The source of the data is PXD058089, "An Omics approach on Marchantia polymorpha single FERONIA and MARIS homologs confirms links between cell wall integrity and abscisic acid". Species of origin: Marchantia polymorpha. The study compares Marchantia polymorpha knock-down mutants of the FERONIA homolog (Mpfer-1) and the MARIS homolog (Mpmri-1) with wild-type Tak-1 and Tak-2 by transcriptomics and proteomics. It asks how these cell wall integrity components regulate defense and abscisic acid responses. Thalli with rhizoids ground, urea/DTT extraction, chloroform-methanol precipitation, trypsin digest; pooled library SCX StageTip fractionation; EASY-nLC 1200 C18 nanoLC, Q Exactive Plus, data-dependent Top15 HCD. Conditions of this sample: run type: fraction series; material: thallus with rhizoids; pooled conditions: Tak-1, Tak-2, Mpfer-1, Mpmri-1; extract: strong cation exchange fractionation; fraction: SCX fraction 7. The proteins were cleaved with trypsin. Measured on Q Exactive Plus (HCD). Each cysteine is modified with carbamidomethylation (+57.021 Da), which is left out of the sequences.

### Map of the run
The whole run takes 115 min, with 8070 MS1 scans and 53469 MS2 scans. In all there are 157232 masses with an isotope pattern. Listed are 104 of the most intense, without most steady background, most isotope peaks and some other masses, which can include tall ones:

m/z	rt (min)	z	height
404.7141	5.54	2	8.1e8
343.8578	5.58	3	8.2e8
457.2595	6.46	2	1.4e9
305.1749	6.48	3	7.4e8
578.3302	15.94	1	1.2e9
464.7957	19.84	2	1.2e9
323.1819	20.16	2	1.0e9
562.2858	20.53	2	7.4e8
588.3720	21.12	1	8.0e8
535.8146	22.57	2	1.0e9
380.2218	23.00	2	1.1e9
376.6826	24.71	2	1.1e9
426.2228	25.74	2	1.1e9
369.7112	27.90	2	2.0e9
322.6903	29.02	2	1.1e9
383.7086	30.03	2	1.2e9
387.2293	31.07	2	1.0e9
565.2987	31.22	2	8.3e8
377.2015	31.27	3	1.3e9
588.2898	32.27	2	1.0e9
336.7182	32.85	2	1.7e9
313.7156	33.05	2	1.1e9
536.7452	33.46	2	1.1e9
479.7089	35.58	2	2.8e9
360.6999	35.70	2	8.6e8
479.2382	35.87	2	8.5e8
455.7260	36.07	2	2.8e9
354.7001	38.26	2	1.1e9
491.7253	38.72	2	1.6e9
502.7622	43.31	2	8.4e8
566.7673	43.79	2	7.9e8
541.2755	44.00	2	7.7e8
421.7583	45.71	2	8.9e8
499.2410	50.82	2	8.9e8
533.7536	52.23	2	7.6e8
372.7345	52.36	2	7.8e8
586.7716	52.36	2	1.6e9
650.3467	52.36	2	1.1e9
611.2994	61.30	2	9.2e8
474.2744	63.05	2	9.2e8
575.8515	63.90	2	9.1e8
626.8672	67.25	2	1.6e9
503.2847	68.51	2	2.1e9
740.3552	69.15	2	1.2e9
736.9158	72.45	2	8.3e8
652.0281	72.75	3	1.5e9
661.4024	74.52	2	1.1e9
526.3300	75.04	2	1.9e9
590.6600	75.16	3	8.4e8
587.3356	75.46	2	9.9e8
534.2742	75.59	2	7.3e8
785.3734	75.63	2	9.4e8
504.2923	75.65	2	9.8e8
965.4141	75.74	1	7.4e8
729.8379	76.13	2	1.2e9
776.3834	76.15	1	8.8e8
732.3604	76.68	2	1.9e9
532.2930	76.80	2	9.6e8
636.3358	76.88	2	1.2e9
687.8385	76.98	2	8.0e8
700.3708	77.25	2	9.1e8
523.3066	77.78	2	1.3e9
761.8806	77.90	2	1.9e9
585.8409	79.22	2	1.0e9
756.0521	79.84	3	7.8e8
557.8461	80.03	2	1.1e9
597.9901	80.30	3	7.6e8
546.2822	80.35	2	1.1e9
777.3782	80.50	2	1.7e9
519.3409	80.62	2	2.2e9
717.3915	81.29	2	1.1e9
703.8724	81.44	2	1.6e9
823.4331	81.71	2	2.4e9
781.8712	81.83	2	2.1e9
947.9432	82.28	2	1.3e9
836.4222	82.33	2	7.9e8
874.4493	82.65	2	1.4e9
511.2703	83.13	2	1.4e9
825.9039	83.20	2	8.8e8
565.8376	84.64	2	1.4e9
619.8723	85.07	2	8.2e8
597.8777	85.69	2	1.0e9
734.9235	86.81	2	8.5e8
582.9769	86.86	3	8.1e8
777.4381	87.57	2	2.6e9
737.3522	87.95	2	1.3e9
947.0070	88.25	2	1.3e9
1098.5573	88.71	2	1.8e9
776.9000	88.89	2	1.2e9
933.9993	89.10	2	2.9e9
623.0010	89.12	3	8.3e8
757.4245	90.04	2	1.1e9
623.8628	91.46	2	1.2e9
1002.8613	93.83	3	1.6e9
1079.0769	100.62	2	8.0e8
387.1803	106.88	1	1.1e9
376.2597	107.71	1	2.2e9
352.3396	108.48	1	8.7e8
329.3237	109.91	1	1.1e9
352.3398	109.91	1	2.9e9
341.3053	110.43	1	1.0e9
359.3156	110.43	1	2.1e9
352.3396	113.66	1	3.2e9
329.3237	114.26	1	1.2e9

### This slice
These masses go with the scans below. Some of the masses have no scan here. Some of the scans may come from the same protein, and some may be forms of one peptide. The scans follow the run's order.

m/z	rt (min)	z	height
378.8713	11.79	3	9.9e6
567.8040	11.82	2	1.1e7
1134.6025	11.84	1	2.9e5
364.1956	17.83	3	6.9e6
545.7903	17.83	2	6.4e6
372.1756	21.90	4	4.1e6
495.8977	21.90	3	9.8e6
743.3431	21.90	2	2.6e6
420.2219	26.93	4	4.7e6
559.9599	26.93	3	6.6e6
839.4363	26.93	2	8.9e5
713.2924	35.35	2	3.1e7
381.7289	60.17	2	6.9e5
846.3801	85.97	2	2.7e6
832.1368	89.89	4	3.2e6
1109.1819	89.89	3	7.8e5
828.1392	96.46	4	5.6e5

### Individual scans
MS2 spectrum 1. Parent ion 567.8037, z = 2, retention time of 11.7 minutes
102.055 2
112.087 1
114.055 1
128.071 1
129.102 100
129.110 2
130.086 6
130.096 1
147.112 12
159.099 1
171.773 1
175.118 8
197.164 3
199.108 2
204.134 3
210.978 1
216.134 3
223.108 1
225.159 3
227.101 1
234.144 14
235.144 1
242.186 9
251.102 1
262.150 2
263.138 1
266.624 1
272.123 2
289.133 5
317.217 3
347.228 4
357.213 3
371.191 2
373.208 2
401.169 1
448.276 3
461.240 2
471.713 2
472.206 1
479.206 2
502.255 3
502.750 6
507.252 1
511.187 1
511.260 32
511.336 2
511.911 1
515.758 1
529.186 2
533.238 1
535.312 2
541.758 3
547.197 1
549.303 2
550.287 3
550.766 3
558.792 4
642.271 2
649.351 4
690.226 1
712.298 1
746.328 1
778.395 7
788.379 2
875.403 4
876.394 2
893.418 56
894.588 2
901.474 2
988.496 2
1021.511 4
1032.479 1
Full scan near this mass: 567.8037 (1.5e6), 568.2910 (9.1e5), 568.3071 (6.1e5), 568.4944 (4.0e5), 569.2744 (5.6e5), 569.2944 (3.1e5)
Annotated peaks:
147.11,y1 +K
234.14,y2 +S
347.23,y3 +L
448.28,y4 +T
535.31,y5 +S
649.35,y6 +N
778.40,y7 +E
893.42,y8 +D
1021.51,y9 +K
511.26,y9++
242.19,b2 +LK
357.21,b3 +D
788.38,b7
988.50,b9 +LS
129.10,y1-H2O
130.09,y1-NH3
216.13,y2-H2O
875.40,y8-H2O
876.39,y8-NH3
502.26,y9-H2O++
502.75,y9-NH3++
225.16,b2-NH3
558.79,precursor-H2O++
102.06,imm. E
Proposed sequence: LKDENSTLSK (confidence 99%)

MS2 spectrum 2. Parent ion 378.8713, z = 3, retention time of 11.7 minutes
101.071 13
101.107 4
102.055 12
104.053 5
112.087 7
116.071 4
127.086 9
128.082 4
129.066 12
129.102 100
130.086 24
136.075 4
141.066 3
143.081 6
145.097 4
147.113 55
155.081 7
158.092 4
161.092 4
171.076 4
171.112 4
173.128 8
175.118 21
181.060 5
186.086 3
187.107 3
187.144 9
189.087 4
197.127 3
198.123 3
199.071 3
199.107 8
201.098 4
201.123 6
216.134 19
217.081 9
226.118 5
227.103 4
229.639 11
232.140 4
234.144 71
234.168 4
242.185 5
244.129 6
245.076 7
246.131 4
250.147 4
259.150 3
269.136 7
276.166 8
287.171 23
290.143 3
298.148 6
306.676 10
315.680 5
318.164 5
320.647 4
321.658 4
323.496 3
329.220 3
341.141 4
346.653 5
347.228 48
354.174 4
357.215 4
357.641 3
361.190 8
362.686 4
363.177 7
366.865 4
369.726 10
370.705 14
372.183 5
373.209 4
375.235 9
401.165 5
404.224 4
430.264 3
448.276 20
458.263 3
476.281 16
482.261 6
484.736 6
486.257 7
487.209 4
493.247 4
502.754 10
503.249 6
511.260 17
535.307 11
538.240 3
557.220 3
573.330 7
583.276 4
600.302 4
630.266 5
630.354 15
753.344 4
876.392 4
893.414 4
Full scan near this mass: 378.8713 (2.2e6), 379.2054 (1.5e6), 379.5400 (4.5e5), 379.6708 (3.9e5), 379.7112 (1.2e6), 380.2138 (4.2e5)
Same neutral mass as scan 1, in a different charge state and at about the same time. Recurring here: scan 1's b3, y1, y2, y3, y4, y5, y8 and y9++.
Annotated peaks:
147.11,y1 +K
234.14,y2 +S
347.23,y3 +L
448.28,y4 +T
535.31,y5 +S
893.41,y8 +DEN
511.26,y9++ +K
242.19,b2 +LK
357.22,b3 +D
486.26,b4 +E
600.30,b5 +N
129.10,y1-H2O
130.09,y1-NH3
216.13,y2-H2O
430.26,y4-H2O
259.15,y5-H2O++
876.39,y8-NH3
583.28,b5-NH3
329.22,a3
458.26,a4
101.11,imm. K
102.06,imm. E
Proposed sequence: LKDENSTLSK (confidence 99%)

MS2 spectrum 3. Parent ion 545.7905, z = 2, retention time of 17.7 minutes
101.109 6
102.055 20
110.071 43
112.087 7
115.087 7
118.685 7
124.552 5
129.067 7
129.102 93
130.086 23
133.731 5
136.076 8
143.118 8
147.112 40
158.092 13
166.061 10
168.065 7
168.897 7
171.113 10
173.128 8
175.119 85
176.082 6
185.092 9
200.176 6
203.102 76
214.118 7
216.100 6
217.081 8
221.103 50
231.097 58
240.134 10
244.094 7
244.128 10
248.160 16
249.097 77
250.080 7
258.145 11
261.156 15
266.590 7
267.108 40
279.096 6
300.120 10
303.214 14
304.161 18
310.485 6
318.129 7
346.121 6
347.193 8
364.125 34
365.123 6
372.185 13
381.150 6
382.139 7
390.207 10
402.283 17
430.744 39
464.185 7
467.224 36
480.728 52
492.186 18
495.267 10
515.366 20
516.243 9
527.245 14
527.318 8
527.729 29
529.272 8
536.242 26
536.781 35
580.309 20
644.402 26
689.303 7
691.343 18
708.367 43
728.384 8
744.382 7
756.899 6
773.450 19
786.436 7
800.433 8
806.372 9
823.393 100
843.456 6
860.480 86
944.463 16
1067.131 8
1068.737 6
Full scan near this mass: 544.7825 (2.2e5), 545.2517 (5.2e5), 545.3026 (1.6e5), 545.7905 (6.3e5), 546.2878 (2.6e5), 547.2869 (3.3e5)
Annotated peaks:
175.12,y1 +R
303.21,y2 +K
402.28,y3 +V
515.37,y4 +I
644.40,y5 +E
773.45,y6 +E
860.48,y7 +S
430.74,y7++
495.27,y8++ +E
231.10,b2 +TE
318.13,b3 +S
689.30,b6 +EEI
158.09,y1-NH3
843.46,y7-NH3
300.12,b3-H2O
203.10,a2
536.78,precursor-H2O++
101.11,imm. K
102.06,imm. E
112.09,imm. R-NH3
Proposed sequence: TESEEIVKR (confidence 99%)
Probably mixed in: EHDQIYER (2+), giving b2 267.11, y2 304.16, y3 467.22, y4 580.31, y5 708.37, y6 823.39

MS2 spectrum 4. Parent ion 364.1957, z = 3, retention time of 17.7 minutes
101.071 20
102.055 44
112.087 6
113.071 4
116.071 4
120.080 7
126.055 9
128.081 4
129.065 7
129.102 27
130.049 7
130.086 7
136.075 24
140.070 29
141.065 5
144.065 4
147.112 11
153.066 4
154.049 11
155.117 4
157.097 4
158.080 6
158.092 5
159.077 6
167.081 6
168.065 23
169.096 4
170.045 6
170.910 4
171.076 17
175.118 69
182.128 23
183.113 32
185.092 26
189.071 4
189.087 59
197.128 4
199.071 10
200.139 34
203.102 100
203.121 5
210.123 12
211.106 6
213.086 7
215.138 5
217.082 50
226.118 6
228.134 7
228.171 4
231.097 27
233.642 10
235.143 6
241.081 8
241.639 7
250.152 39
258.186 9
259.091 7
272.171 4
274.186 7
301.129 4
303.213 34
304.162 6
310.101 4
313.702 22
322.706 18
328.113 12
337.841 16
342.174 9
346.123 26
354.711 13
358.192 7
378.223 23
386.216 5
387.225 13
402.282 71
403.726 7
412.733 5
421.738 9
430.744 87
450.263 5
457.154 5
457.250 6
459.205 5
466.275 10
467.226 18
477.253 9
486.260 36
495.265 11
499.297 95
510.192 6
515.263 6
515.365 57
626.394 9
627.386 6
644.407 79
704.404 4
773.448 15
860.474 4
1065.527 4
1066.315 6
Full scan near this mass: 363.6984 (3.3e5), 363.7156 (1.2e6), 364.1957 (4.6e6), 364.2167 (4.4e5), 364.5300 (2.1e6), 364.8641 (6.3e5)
The same neutral mass as scan 3, in a different charge state and at about the same time. Recurring here: that scan's y2, y3, y4, y5, y6, y7, y7++ and y8++.
Annotated peaks:
175.12,y1 +R
303.21,y2 +K
402.28,y3 +V
515.37,y4 +I
258.19,y4++
644.41,y5 +E
322.71,y5++
773.45,y6 +E
387.23,y6++
860.47,y7 +S
430.74,y7++
495.27,y8++ +E
231.10,b2 +TE
158.09,y1-NH3
626.39,y5-H2O
627.39,y5-NH3
313.70,y5-H2O++
378.22,y6-H2O++
421.74,y7-H2O++
486.26,y8-H2O++
213.09,b2-H2O
203.10,a2
358.19,precursor-H2O+++
189.09,internal ES-CO
199.07,internal ES-H2O
217.08,internal ES
228.17,internal VK
241.08,internal EE-H2O
259.09,internal EE
328.11,internal ESE-H2O
346.12,internal ESE
459.21,internal SEEI
102.06,imm. E
112.09,imm. R-NH3
Proposed sequence: TESEEIVKR (confidence 99%)

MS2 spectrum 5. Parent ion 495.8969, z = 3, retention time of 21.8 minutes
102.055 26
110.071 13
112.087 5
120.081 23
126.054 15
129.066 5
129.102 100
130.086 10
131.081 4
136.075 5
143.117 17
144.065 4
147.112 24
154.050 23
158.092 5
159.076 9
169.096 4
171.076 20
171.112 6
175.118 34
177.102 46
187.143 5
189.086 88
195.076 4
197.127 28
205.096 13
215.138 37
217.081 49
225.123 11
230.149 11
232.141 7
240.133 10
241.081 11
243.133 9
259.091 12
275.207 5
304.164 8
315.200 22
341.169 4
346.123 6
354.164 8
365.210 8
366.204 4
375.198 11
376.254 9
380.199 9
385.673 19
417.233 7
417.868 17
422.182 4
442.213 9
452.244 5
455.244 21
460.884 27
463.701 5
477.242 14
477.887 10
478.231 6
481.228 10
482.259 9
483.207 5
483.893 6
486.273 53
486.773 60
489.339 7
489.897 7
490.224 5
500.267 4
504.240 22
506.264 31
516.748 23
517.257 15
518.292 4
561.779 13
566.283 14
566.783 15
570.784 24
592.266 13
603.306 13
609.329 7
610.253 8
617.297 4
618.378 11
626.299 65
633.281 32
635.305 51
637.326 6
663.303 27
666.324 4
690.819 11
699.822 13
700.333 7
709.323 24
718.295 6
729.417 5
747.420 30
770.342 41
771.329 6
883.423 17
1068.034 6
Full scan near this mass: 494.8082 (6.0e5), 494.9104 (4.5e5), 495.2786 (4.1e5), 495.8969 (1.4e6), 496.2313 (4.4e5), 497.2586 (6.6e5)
Annotated peaks:
175.12,y1 +R
304.16,y2 +E
375.20,y3 +A
504.24,y4 +E
633.28,y5 +E
770.34,y6 +H
385.67,y6++
883.42,y7 +L
442.21,y7++
506.26,y8++ +K
570.78,y9++ +E
635.31,y10++ +E
699.82,y11++ +E
217.08,b2 +SE
346.12,b3 +E
158.09,y1-NH3
561.78,y9-H2O++
626.30,y10-H2O++
690.82,y11-H2O++
189.09,a2
489.90,precursor-H2O+++
490.22,precursor-NH3+++
500.27,internal EEKL
102.06,imm. E
110.07,imm. H
112.09,imm. R-NH3
Proposed sequence: SEEEKLHEEAER (confidence 99%)

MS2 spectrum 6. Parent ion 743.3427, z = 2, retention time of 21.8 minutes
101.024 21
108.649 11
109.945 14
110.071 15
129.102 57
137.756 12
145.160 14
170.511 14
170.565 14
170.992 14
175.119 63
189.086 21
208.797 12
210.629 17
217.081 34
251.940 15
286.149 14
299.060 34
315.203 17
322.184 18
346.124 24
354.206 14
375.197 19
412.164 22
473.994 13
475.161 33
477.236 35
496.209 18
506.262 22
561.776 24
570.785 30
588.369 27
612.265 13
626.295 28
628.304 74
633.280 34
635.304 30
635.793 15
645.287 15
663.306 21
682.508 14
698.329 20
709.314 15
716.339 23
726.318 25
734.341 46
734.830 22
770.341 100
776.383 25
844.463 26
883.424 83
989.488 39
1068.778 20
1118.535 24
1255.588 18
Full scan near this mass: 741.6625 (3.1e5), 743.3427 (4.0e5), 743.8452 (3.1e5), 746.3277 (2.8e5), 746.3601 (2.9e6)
The same neutral mass as scan 5, at another charge and at about the same time. Recurring here: scan 5's y1, y3, y5, y6, y7, y8++, y9++ and y10++.
Annotated peaks:
175.12,y1 +R
375.20,y3 +AE
633.28,y5 +EE
770.34,y6 +H
883.42,y7 +L
506.26,y8++ +K
570.79,y9++ +E
635.30,y10++ +E
217.08,b2 +SE
346.12,b3 +E
475.16,b4 +E
716.34,b6 +KL
286.15,y2-H2O
561.78,y9-H2O++
626.30,y10-H2O++
698.33,b6-H2O
189.09,a2
734.34,precursor-H2O++
734.83,precursor-NH3++
110.07,imm. H
Proposed sequence: SEEEKLHEEAER (confidence 99%)

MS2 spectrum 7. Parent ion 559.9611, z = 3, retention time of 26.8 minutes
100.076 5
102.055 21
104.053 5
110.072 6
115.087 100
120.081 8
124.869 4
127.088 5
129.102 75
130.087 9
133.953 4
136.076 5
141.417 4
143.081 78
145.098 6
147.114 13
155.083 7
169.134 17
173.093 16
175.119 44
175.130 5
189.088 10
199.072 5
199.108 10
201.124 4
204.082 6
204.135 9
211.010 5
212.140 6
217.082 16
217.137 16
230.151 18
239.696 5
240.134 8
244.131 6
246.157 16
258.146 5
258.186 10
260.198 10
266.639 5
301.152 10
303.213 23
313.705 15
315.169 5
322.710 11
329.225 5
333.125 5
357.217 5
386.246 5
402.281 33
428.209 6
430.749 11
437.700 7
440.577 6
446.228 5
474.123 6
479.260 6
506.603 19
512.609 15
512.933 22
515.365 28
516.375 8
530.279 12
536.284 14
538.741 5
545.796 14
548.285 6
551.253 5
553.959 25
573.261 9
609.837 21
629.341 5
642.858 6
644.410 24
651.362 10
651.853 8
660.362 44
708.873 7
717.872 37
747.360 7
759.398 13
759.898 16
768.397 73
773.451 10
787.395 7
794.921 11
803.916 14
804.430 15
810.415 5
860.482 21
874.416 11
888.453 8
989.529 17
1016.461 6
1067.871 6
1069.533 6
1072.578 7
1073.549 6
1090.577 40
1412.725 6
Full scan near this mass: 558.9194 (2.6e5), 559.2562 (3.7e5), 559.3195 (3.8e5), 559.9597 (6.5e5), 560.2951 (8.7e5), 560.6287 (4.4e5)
Compared with scan 3, the neutral mass is about 587.30 Da heavier. Recurring here: that scan's y1, y2, y3, y4, y5, y6, y7 and y7++.
Annotated peaks:
175.12,y1 +R
303.21,y2 +K
402.28,y3 +V
515.37,y4 +I
258.19,y4++
644.41,y5 +E
322.71,y5++
773.45,y6 +E
860.48,y7 +S
430.75,y7++
989.53,y8 +E
1090.58,y9 +T
545.80,y9++
609.84,y10++ +K
660.36,y11++ +T
717.87,y12++ +D
768.40,y13++ +T
803.92,y14++ +A
536.28,y14+++
143.08,b2 +AA
244.13,b3 +T
313.71,y5-H2O++
1073.55,y9-NH3
651.36,y11-H2O++
651.85,y11-NH3++
708.87,y12-H2O++
759.40,y13-H2O++
794.92,y14-H2O++
1016.46,b10-H2O
115.09,a2
553.96,precursor-H2O+++
145.10,internal AT-CO
155.08,internal AT-H2O
173.09,internal AT
189.09,internal TD-CO
199.07,internal TD-H2O
212.14,internal TK-H2O
217.08,internal TD
230.15,internal TK
446.23,internal TDTK
102.06,imm. E
759.90,y13-H2O++ 13C
Proposed sequence: AATDTKTESEEIVKR (confidence 99%)

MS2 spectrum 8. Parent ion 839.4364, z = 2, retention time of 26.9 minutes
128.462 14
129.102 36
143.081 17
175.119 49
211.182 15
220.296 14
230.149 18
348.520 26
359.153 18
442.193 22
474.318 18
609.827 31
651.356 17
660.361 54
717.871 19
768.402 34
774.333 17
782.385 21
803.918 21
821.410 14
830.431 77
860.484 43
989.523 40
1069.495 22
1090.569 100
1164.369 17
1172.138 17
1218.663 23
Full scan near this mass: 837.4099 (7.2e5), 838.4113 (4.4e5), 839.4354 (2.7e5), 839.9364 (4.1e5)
The same neutral mass as scan 7, at another charge and at about the same time. Recurring here: that scan's y7, y8, y9, y10++, y11++, y12++, y13++ and y14++.
Annotated peaks:
175.12,y1 +R
860.48,y7
989.52,y8 +E
1090.57,y9 +T
1218.66,y10 +K
609.83,y10++
660.36,y11++ +T
717.87,y12++ +D
768.40,y13++ +T
803.92,y14++ +A
143.08,b2 +AA
359.15,b4 +TD
651.36,y11-H2O++
442.19,b5-H2O
830.43,precursor-H2O++
230.15,internal TK
Proposed sequence: AATDTKTESEEIVKR (confidence 99%)

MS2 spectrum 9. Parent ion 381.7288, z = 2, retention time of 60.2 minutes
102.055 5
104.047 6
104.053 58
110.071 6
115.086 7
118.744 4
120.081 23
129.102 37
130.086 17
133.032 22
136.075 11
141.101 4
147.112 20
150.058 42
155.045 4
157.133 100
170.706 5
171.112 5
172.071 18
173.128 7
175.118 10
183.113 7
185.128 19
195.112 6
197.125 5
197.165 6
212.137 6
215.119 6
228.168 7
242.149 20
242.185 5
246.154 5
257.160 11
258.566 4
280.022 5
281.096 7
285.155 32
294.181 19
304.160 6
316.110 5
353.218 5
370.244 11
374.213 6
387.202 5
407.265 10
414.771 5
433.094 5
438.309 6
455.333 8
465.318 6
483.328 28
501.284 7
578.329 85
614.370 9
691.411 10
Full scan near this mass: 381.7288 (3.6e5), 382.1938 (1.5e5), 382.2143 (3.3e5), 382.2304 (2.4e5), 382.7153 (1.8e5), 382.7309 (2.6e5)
Annotated peaks:
147.11,y1 +K
294.18,y2 +F
407.27,y3 +L
578.33,y5 +GN
691.41,y6 +L
185.13,b2 +AL
242.15,b3 +G
129.10,y1-H2O
130.09,y1-NH3
157.13,a2
171.11,internal LG
172.07,internal GN
285.16,internal LGN
120.08,imm. F
Proposed sequence: ALGNLFK (confidence 99%)

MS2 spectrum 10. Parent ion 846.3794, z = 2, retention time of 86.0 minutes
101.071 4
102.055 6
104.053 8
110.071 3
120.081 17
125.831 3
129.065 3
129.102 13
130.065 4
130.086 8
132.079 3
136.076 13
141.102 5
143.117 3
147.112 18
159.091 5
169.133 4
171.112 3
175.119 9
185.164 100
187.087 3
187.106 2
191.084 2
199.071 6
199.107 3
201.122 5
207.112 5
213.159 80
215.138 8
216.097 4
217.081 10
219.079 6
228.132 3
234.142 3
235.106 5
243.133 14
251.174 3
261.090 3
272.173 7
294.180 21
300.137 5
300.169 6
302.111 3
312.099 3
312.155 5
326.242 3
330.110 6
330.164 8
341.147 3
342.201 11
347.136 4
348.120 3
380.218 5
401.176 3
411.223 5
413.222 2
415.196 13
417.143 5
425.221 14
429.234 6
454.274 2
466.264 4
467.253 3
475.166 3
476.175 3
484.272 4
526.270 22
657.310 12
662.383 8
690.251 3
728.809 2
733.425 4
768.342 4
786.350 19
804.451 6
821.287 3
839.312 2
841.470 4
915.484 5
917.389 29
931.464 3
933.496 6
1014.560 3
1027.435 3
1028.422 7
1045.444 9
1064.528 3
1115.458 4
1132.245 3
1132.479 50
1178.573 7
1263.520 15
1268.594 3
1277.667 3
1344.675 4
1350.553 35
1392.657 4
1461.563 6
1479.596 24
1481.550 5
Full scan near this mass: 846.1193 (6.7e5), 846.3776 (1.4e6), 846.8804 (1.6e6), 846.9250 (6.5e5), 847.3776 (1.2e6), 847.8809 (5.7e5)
Annotated peaks:
147.11,y1 +K
294.18,y2 +F
425.22,y3 +M
526.27,y4 +T
657.31,y5 +M
786.35,y6 +E
917.39,y7 +M
1045.44,y8 +Q
1132.48,y9 +S
1263.52,y10 +M
1350.55,y11 +S
1479.60,y12 +E
213.16,b2 +VL
342.20,b3 +E
429.23,b4 +S
129.10,y1-H2O
130.09,y1-NH3
768.34,y6-H2O
1027.44,y8-H2O
1028.42,y8-NH3
1115.46,y9-NH3
411.22,b4-H2O
185.16,a2
191.08,internal SM-CO
199.07,internal ES-H2O
215.14,internal LE-CO
216.10,internal SQ
217.08,internal ES
219.08,internal SM
243.13,internal LE
261.09,internal ME
312.16,internal LES-H2O
330.11,internal ESM-H2O
330.16,internal LES
347.14,internal MSQ
348.12,internal ESM
101.07,imm. Q
102.06,imm. E
104.05,imm. M
120.08,imm. F
Proposed sequence: VLESMSQMEMTMFK (confidence 99%)
Probably mixed in: LWDVNMEAAPVATFK (2+), giving b2 300.17, b3 415.20, y4 466.26, y6 662.38, y7 733.43, y9 933.50

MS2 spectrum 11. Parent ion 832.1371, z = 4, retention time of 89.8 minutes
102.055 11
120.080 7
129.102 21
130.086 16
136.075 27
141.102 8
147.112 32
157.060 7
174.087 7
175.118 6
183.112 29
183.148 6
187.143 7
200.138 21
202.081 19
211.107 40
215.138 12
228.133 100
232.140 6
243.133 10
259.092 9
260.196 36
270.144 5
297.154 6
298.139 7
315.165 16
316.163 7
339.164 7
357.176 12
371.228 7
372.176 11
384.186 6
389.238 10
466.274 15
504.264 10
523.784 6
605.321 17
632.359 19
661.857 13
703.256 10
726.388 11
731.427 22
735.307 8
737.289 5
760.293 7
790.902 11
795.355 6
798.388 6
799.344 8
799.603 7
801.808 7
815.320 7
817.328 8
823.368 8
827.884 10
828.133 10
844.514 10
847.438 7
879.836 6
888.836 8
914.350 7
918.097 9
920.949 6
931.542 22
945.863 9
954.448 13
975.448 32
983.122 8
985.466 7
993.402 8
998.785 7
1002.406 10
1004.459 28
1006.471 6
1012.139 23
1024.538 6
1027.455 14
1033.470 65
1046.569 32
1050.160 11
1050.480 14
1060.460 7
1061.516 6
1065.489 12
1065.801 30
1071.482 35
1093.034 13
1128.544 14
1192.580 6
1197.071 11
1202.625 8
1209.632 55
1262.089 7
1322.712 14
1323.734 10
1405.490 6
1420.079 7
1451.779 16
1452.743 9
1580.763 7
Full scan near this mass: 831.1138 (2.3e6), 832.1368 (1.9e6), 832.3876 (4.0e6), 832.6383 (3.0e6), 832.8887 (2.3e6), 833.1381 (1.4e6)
Annotated peaks:
147.11,y1 +K
260.20,y2 +I
389.24,y3 +E
504.26,y4 +D
632.36,y5 +K
731.43,y6 +V
844.51,y7 +I
931.54,y8 +S
466.27,y8++
1046.57,y9 +D
523.78,y9++
1209.63,y10 +Y
605.32,y10++
1322.71,y11 +I
661.86,y11++
726.39,y12++ +E
790.90,y13++ +E
847.44,y14++ +L
1093.03,y18++
1128.54,y19++ +A
1197.07,y20++ +H
798.39,y20+++
918.10,y23+++ +TEE
975.45,y25+++ +GD
1004.46,y26+++ +S
1033.47,y27+++ +S
1071.48,y28+++ +N
228.13,b2 +IN
315.17,b3 +S
1002.41,b18++
1060.46,b28+++
129.10,y1-H2O
130.09,y1-NH3
371.23,y3-H2O
211.11,b2-NH3
297.15,b3-H2O
298.14,b3-NH3
384.19,b4-H2O
993.40,b18-H2O++
200.14,a2
827.88,precursor-NH3++++
174.09,internal NS-CO
202.08,internal NS
215.14,internal LE-CO
243.13,internal LE
259.09,internal EE
372.18,internal LEE
102.06,imm. E
136.08,imm. Y
828.13,precursor-NH3++++ 13C
Proposed sequence: INSSGDTEEHASQEM(+15.99)LEEIYDSIVKDEIK (confidence 99%)

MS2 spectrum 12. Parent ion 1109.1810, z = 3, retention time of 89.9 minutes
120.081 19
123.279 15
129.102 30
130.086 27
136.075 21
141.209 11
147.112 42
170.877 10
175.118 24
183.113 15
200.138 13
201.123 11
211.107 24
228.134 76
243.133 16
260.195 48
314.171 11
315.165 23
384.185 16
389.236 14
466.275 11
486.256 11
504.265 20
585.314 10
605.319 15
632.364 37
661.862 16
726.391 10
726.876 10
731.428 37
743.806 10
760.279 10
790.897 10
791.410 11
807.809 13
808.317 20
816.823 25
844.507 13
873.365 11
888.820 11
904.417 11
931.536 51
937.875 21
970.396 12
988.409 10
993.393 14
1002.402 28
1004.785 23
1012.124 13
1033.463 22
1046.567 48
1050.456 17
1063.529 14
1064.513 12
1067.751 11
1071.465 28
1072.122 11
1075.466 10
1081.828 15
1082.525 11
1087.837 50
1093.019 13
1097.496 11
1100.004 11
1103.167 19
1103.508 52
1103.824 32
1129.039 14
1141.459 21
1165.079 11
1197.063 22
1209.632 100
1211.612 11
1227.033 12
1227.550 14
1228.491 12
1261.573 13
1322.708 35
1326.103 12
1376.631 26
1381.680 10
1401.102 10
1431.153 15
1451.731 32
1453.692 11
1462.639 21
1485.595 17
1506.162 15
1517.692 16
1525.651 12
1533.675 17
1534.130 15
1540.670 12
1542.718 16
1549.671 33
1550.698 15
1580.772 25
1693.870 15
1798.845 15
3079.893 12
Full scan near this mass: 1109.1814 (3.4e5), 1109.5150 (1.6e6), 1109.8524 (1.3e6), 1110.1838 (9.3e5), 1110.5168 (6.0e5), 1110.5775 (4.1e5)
Same neutral mass as scan 11, in a different charge state and at about the same time. The peaks in common include scan 11's y10++, y11, y11++, y12++, y13++, y18++, y20++ and y27+++.
Annotated peaks:
147.11,y1 +K
260.20,y2 +I
389.24,y3 +E
504.27,y4 +D
632.36,y5 +K
731.43,y6 +V
844.51,y7 +I
931.54,y8 +S
466.28,y8++
1046.57,y9 +D
1209.63,y10 +Y
605.32,y10++
1322.71,y11 +I
661.86,y11++
1451.73,y12 +E
726.39,y12++
1580.77,y13 +E
790.90,y13++
1693.87,y14 +L
1093.02,y18++
1197.06,y20++ +HA
1261.57,y21++ +E
1326.10,y22++ +E
1376.63,y23++ +T
1462.64,y25++ +GD
1506.16,y26++ +S
1549.67,y27++ +S
1033.46,y27+++
228.13,b2 +IN
315.17,b3 +S
1141.46,b11
1228.49,b12 +S
1485.60,b14 +QE
816.82,b15++ +M(+15.99)
873.37,b16++ +L
937.88,b17++ +E
1002.40,b18++ +E
1533.68,b27++
129.10,y1-H2O
130.09,y1-NH3
486.26,y4-H2O
1165.08,y20-CH4SO++
1453.69,y25-H2O++
1517.69,y27-CH4SO++
1540.67,y27-H2O++
211.11,b2-NH3
384.19,b4-H2O
807.81,b15-H2O++
808.32,b15-NH3++
993.39,b18-H2O++
1050.46,b19-NH3++
200.14,a2
1087.84,precursor-CH4SO+++
1103.17,precursor-H2O+++
1103.51,precursor-NH3+++
183.11,internal SI-H2O
201.12,internal SI
243.13,internal LE
136.08,imm. Y
Proposed sequence: INSSGDTEEHASQEM(+15.99)LEEIYDSIVKDEIK (confidence 99%)

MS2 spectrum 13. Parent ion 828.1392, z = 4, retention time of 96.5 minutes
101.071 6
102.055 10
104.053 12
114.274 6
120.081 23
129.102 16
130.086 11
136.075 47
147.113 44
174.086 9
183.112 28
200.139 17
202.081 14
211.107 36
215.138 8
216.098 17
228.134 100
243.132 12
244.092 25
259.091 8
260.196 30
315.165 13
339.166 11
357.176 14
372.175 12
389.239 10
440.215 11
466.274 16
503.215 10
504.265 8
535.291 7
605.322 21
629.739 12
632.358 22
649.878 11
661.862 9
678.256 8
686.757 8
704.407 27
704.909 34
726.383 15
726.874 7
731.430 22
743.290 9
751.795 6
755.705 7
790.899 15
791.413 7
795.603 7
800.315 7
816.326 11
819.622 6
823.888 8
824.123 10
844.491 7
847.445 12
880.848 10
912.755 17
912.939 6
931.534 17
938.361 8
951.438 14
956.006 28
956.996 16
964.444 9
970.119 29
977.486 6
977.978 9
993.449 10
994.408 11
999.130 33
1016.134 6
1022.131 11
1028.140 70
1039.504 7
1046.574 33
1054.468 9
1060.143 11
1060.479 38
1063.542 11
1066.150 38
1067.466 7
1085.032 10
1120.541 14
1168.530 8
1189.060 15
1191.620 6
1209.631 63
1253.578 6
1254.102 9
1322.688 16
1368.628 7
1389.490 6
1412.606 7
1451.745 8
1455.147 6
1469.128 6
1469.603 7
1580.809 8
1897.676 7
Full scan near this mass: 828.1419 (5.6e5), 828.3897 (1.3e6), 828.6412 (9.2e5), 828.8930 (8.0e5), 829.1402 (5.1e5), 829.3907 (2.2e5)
Relative to scan 11, this peptide measures about 15.99 Da lighter. The peaks in common include scan 11's y8++, y9, y10, y10++, y11++, y12++, y13++ and y14++. Shifted by that mass, divided by the ion's charge: that scan's b18++ to 994.41, y18++ to 1085.03, y19++ to 1120.54, y20++ to 1189.06, y23+++ to 912.76.
Annotated peaks:
147.11,y1 +K
260.20,y2 +I
389.24,y3 +E
504.27,y4 +D
632.36,y5 +K
731.43,y6 +V
931.53,y8 +SI
466.27,y8++
1046.57,y9 +D
1209.63,y10 +Y
605.32,y10++
661.86,y11++ +I
1451.75,y12 +E
726.38,y12++
1580.81,y13 +E
790.90,y13++
847.45,y14++ +L
977.49,y16++ +EM
1085.03,y18++ +SQ
1120.54,y19++ +A
1189.06,y20++ +H
1368.63,y23++ +TEE
912.76,y23+++
970.12,y25+++ +GD
999.13,y26+++ +S
1028.14,y27+++ +S
1066.15,y28+++ +N
228.13,b2 +IN
315.17,b3 +S
994.41,b18++
129.10,y1-H2O
130.09,y1-NH3
1191.62,y10-H2O
211.11,b2-NH3
800.32,b15-NH3++
200.14,a2
823.89,precursor-NH3++++
174.09,internal NS-CO
202.08,internal NS
215.14,internal LE-CO
216.10,internal SQ
243.13,internal LE
259.09,internal EE
372.18,internal LEE
503.22,internal EMLE
101.07,imm. Q
102.06,imm. E
104.05,imm. M
136.08,imm. Y
Proposed sequence: INSSGDTEEHASQEMLEEIYDSIVKDEIK (confidence 99%)

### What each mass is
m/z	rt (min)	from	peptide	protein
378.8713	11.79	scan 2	LKDENSTLSK	SEC7 domain-containing protein (A0AAF6BYG9)
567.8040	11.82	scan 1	LKDENSTLSK	SEC7 domain-containing protein (A0AAF6BYG9)
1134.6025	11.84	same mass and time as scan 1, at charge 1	LKDENSTLSK	SEC7 domain-containing protein (A0AAF6BYG9)
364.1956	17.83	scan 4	TESEEIVKR	SEC7 domain-containing protein (A0AAF6BYG9)
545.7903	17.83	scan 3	TESEEIVKR	SEC7 domain-containing protein (A0AAF6BYG9)
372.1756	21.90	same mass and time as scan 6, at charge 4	SEEEKLHEEAER	SEC7 domain-containing protein (A0AAF6BYG9)
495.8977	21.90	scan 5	SEEEKLHEEAER	SEC7 domain-containing protein (A0AAF6BYG9)
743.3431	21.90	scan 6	SEEEKLHEEAER	SEC7 domain-containing protein (A0AAF6BYG9)
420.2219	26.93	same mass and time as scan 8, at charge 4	AATDTKTESEEIVKR	SEC7 domain-containing protein (A0AAF6BYG9)
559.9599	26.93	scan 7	AATDTKTESEEIVKR	SEC7 domain-containing protein (A0AAF6BYG9)
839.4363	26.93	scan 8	AATDTKTESEEIVKR	SEC7 domain-containing protein (A0AAF6BYG9)
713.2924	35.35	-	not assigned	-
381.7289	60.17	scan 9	ALGNLFK	SEC7 domain-containing protein (A0AAF6BYG9)
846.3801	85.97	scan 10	VLESMSQMEMTMFK	SEC7 domain-containing protein (A0AAF6BYG9)
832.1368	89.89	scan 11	INSSGDTEEHASQEM(+15.99)LEEIYDSIVKDEIK	SEC7 domain-containing protein (A0AAF6BYG9)
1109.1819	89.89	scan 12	INSSGDTEEHASQEM(+15.99)LEEIYDSIVKDEIK	SEC7 domain-containing protein (A0AAF6BYG9)
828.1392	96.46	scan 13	INSSGDTEEHASQEMLEEIYDSIVKDEIK	SEC7 domain-containing protein (A0AAF6BYG9)

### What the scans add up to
- Scans 1, 2, 3, 4, 5, 6, 7, 8, 9, 10, 11, 12 and 13: 7 peptides of SEC7 domain-containing protein (Mp_7g11590, A0AAF6BYG9). These scans cover residues 766-804, 831-845, 1708-1719, 1761-1774 and 1798-1804 of its 1835 residues.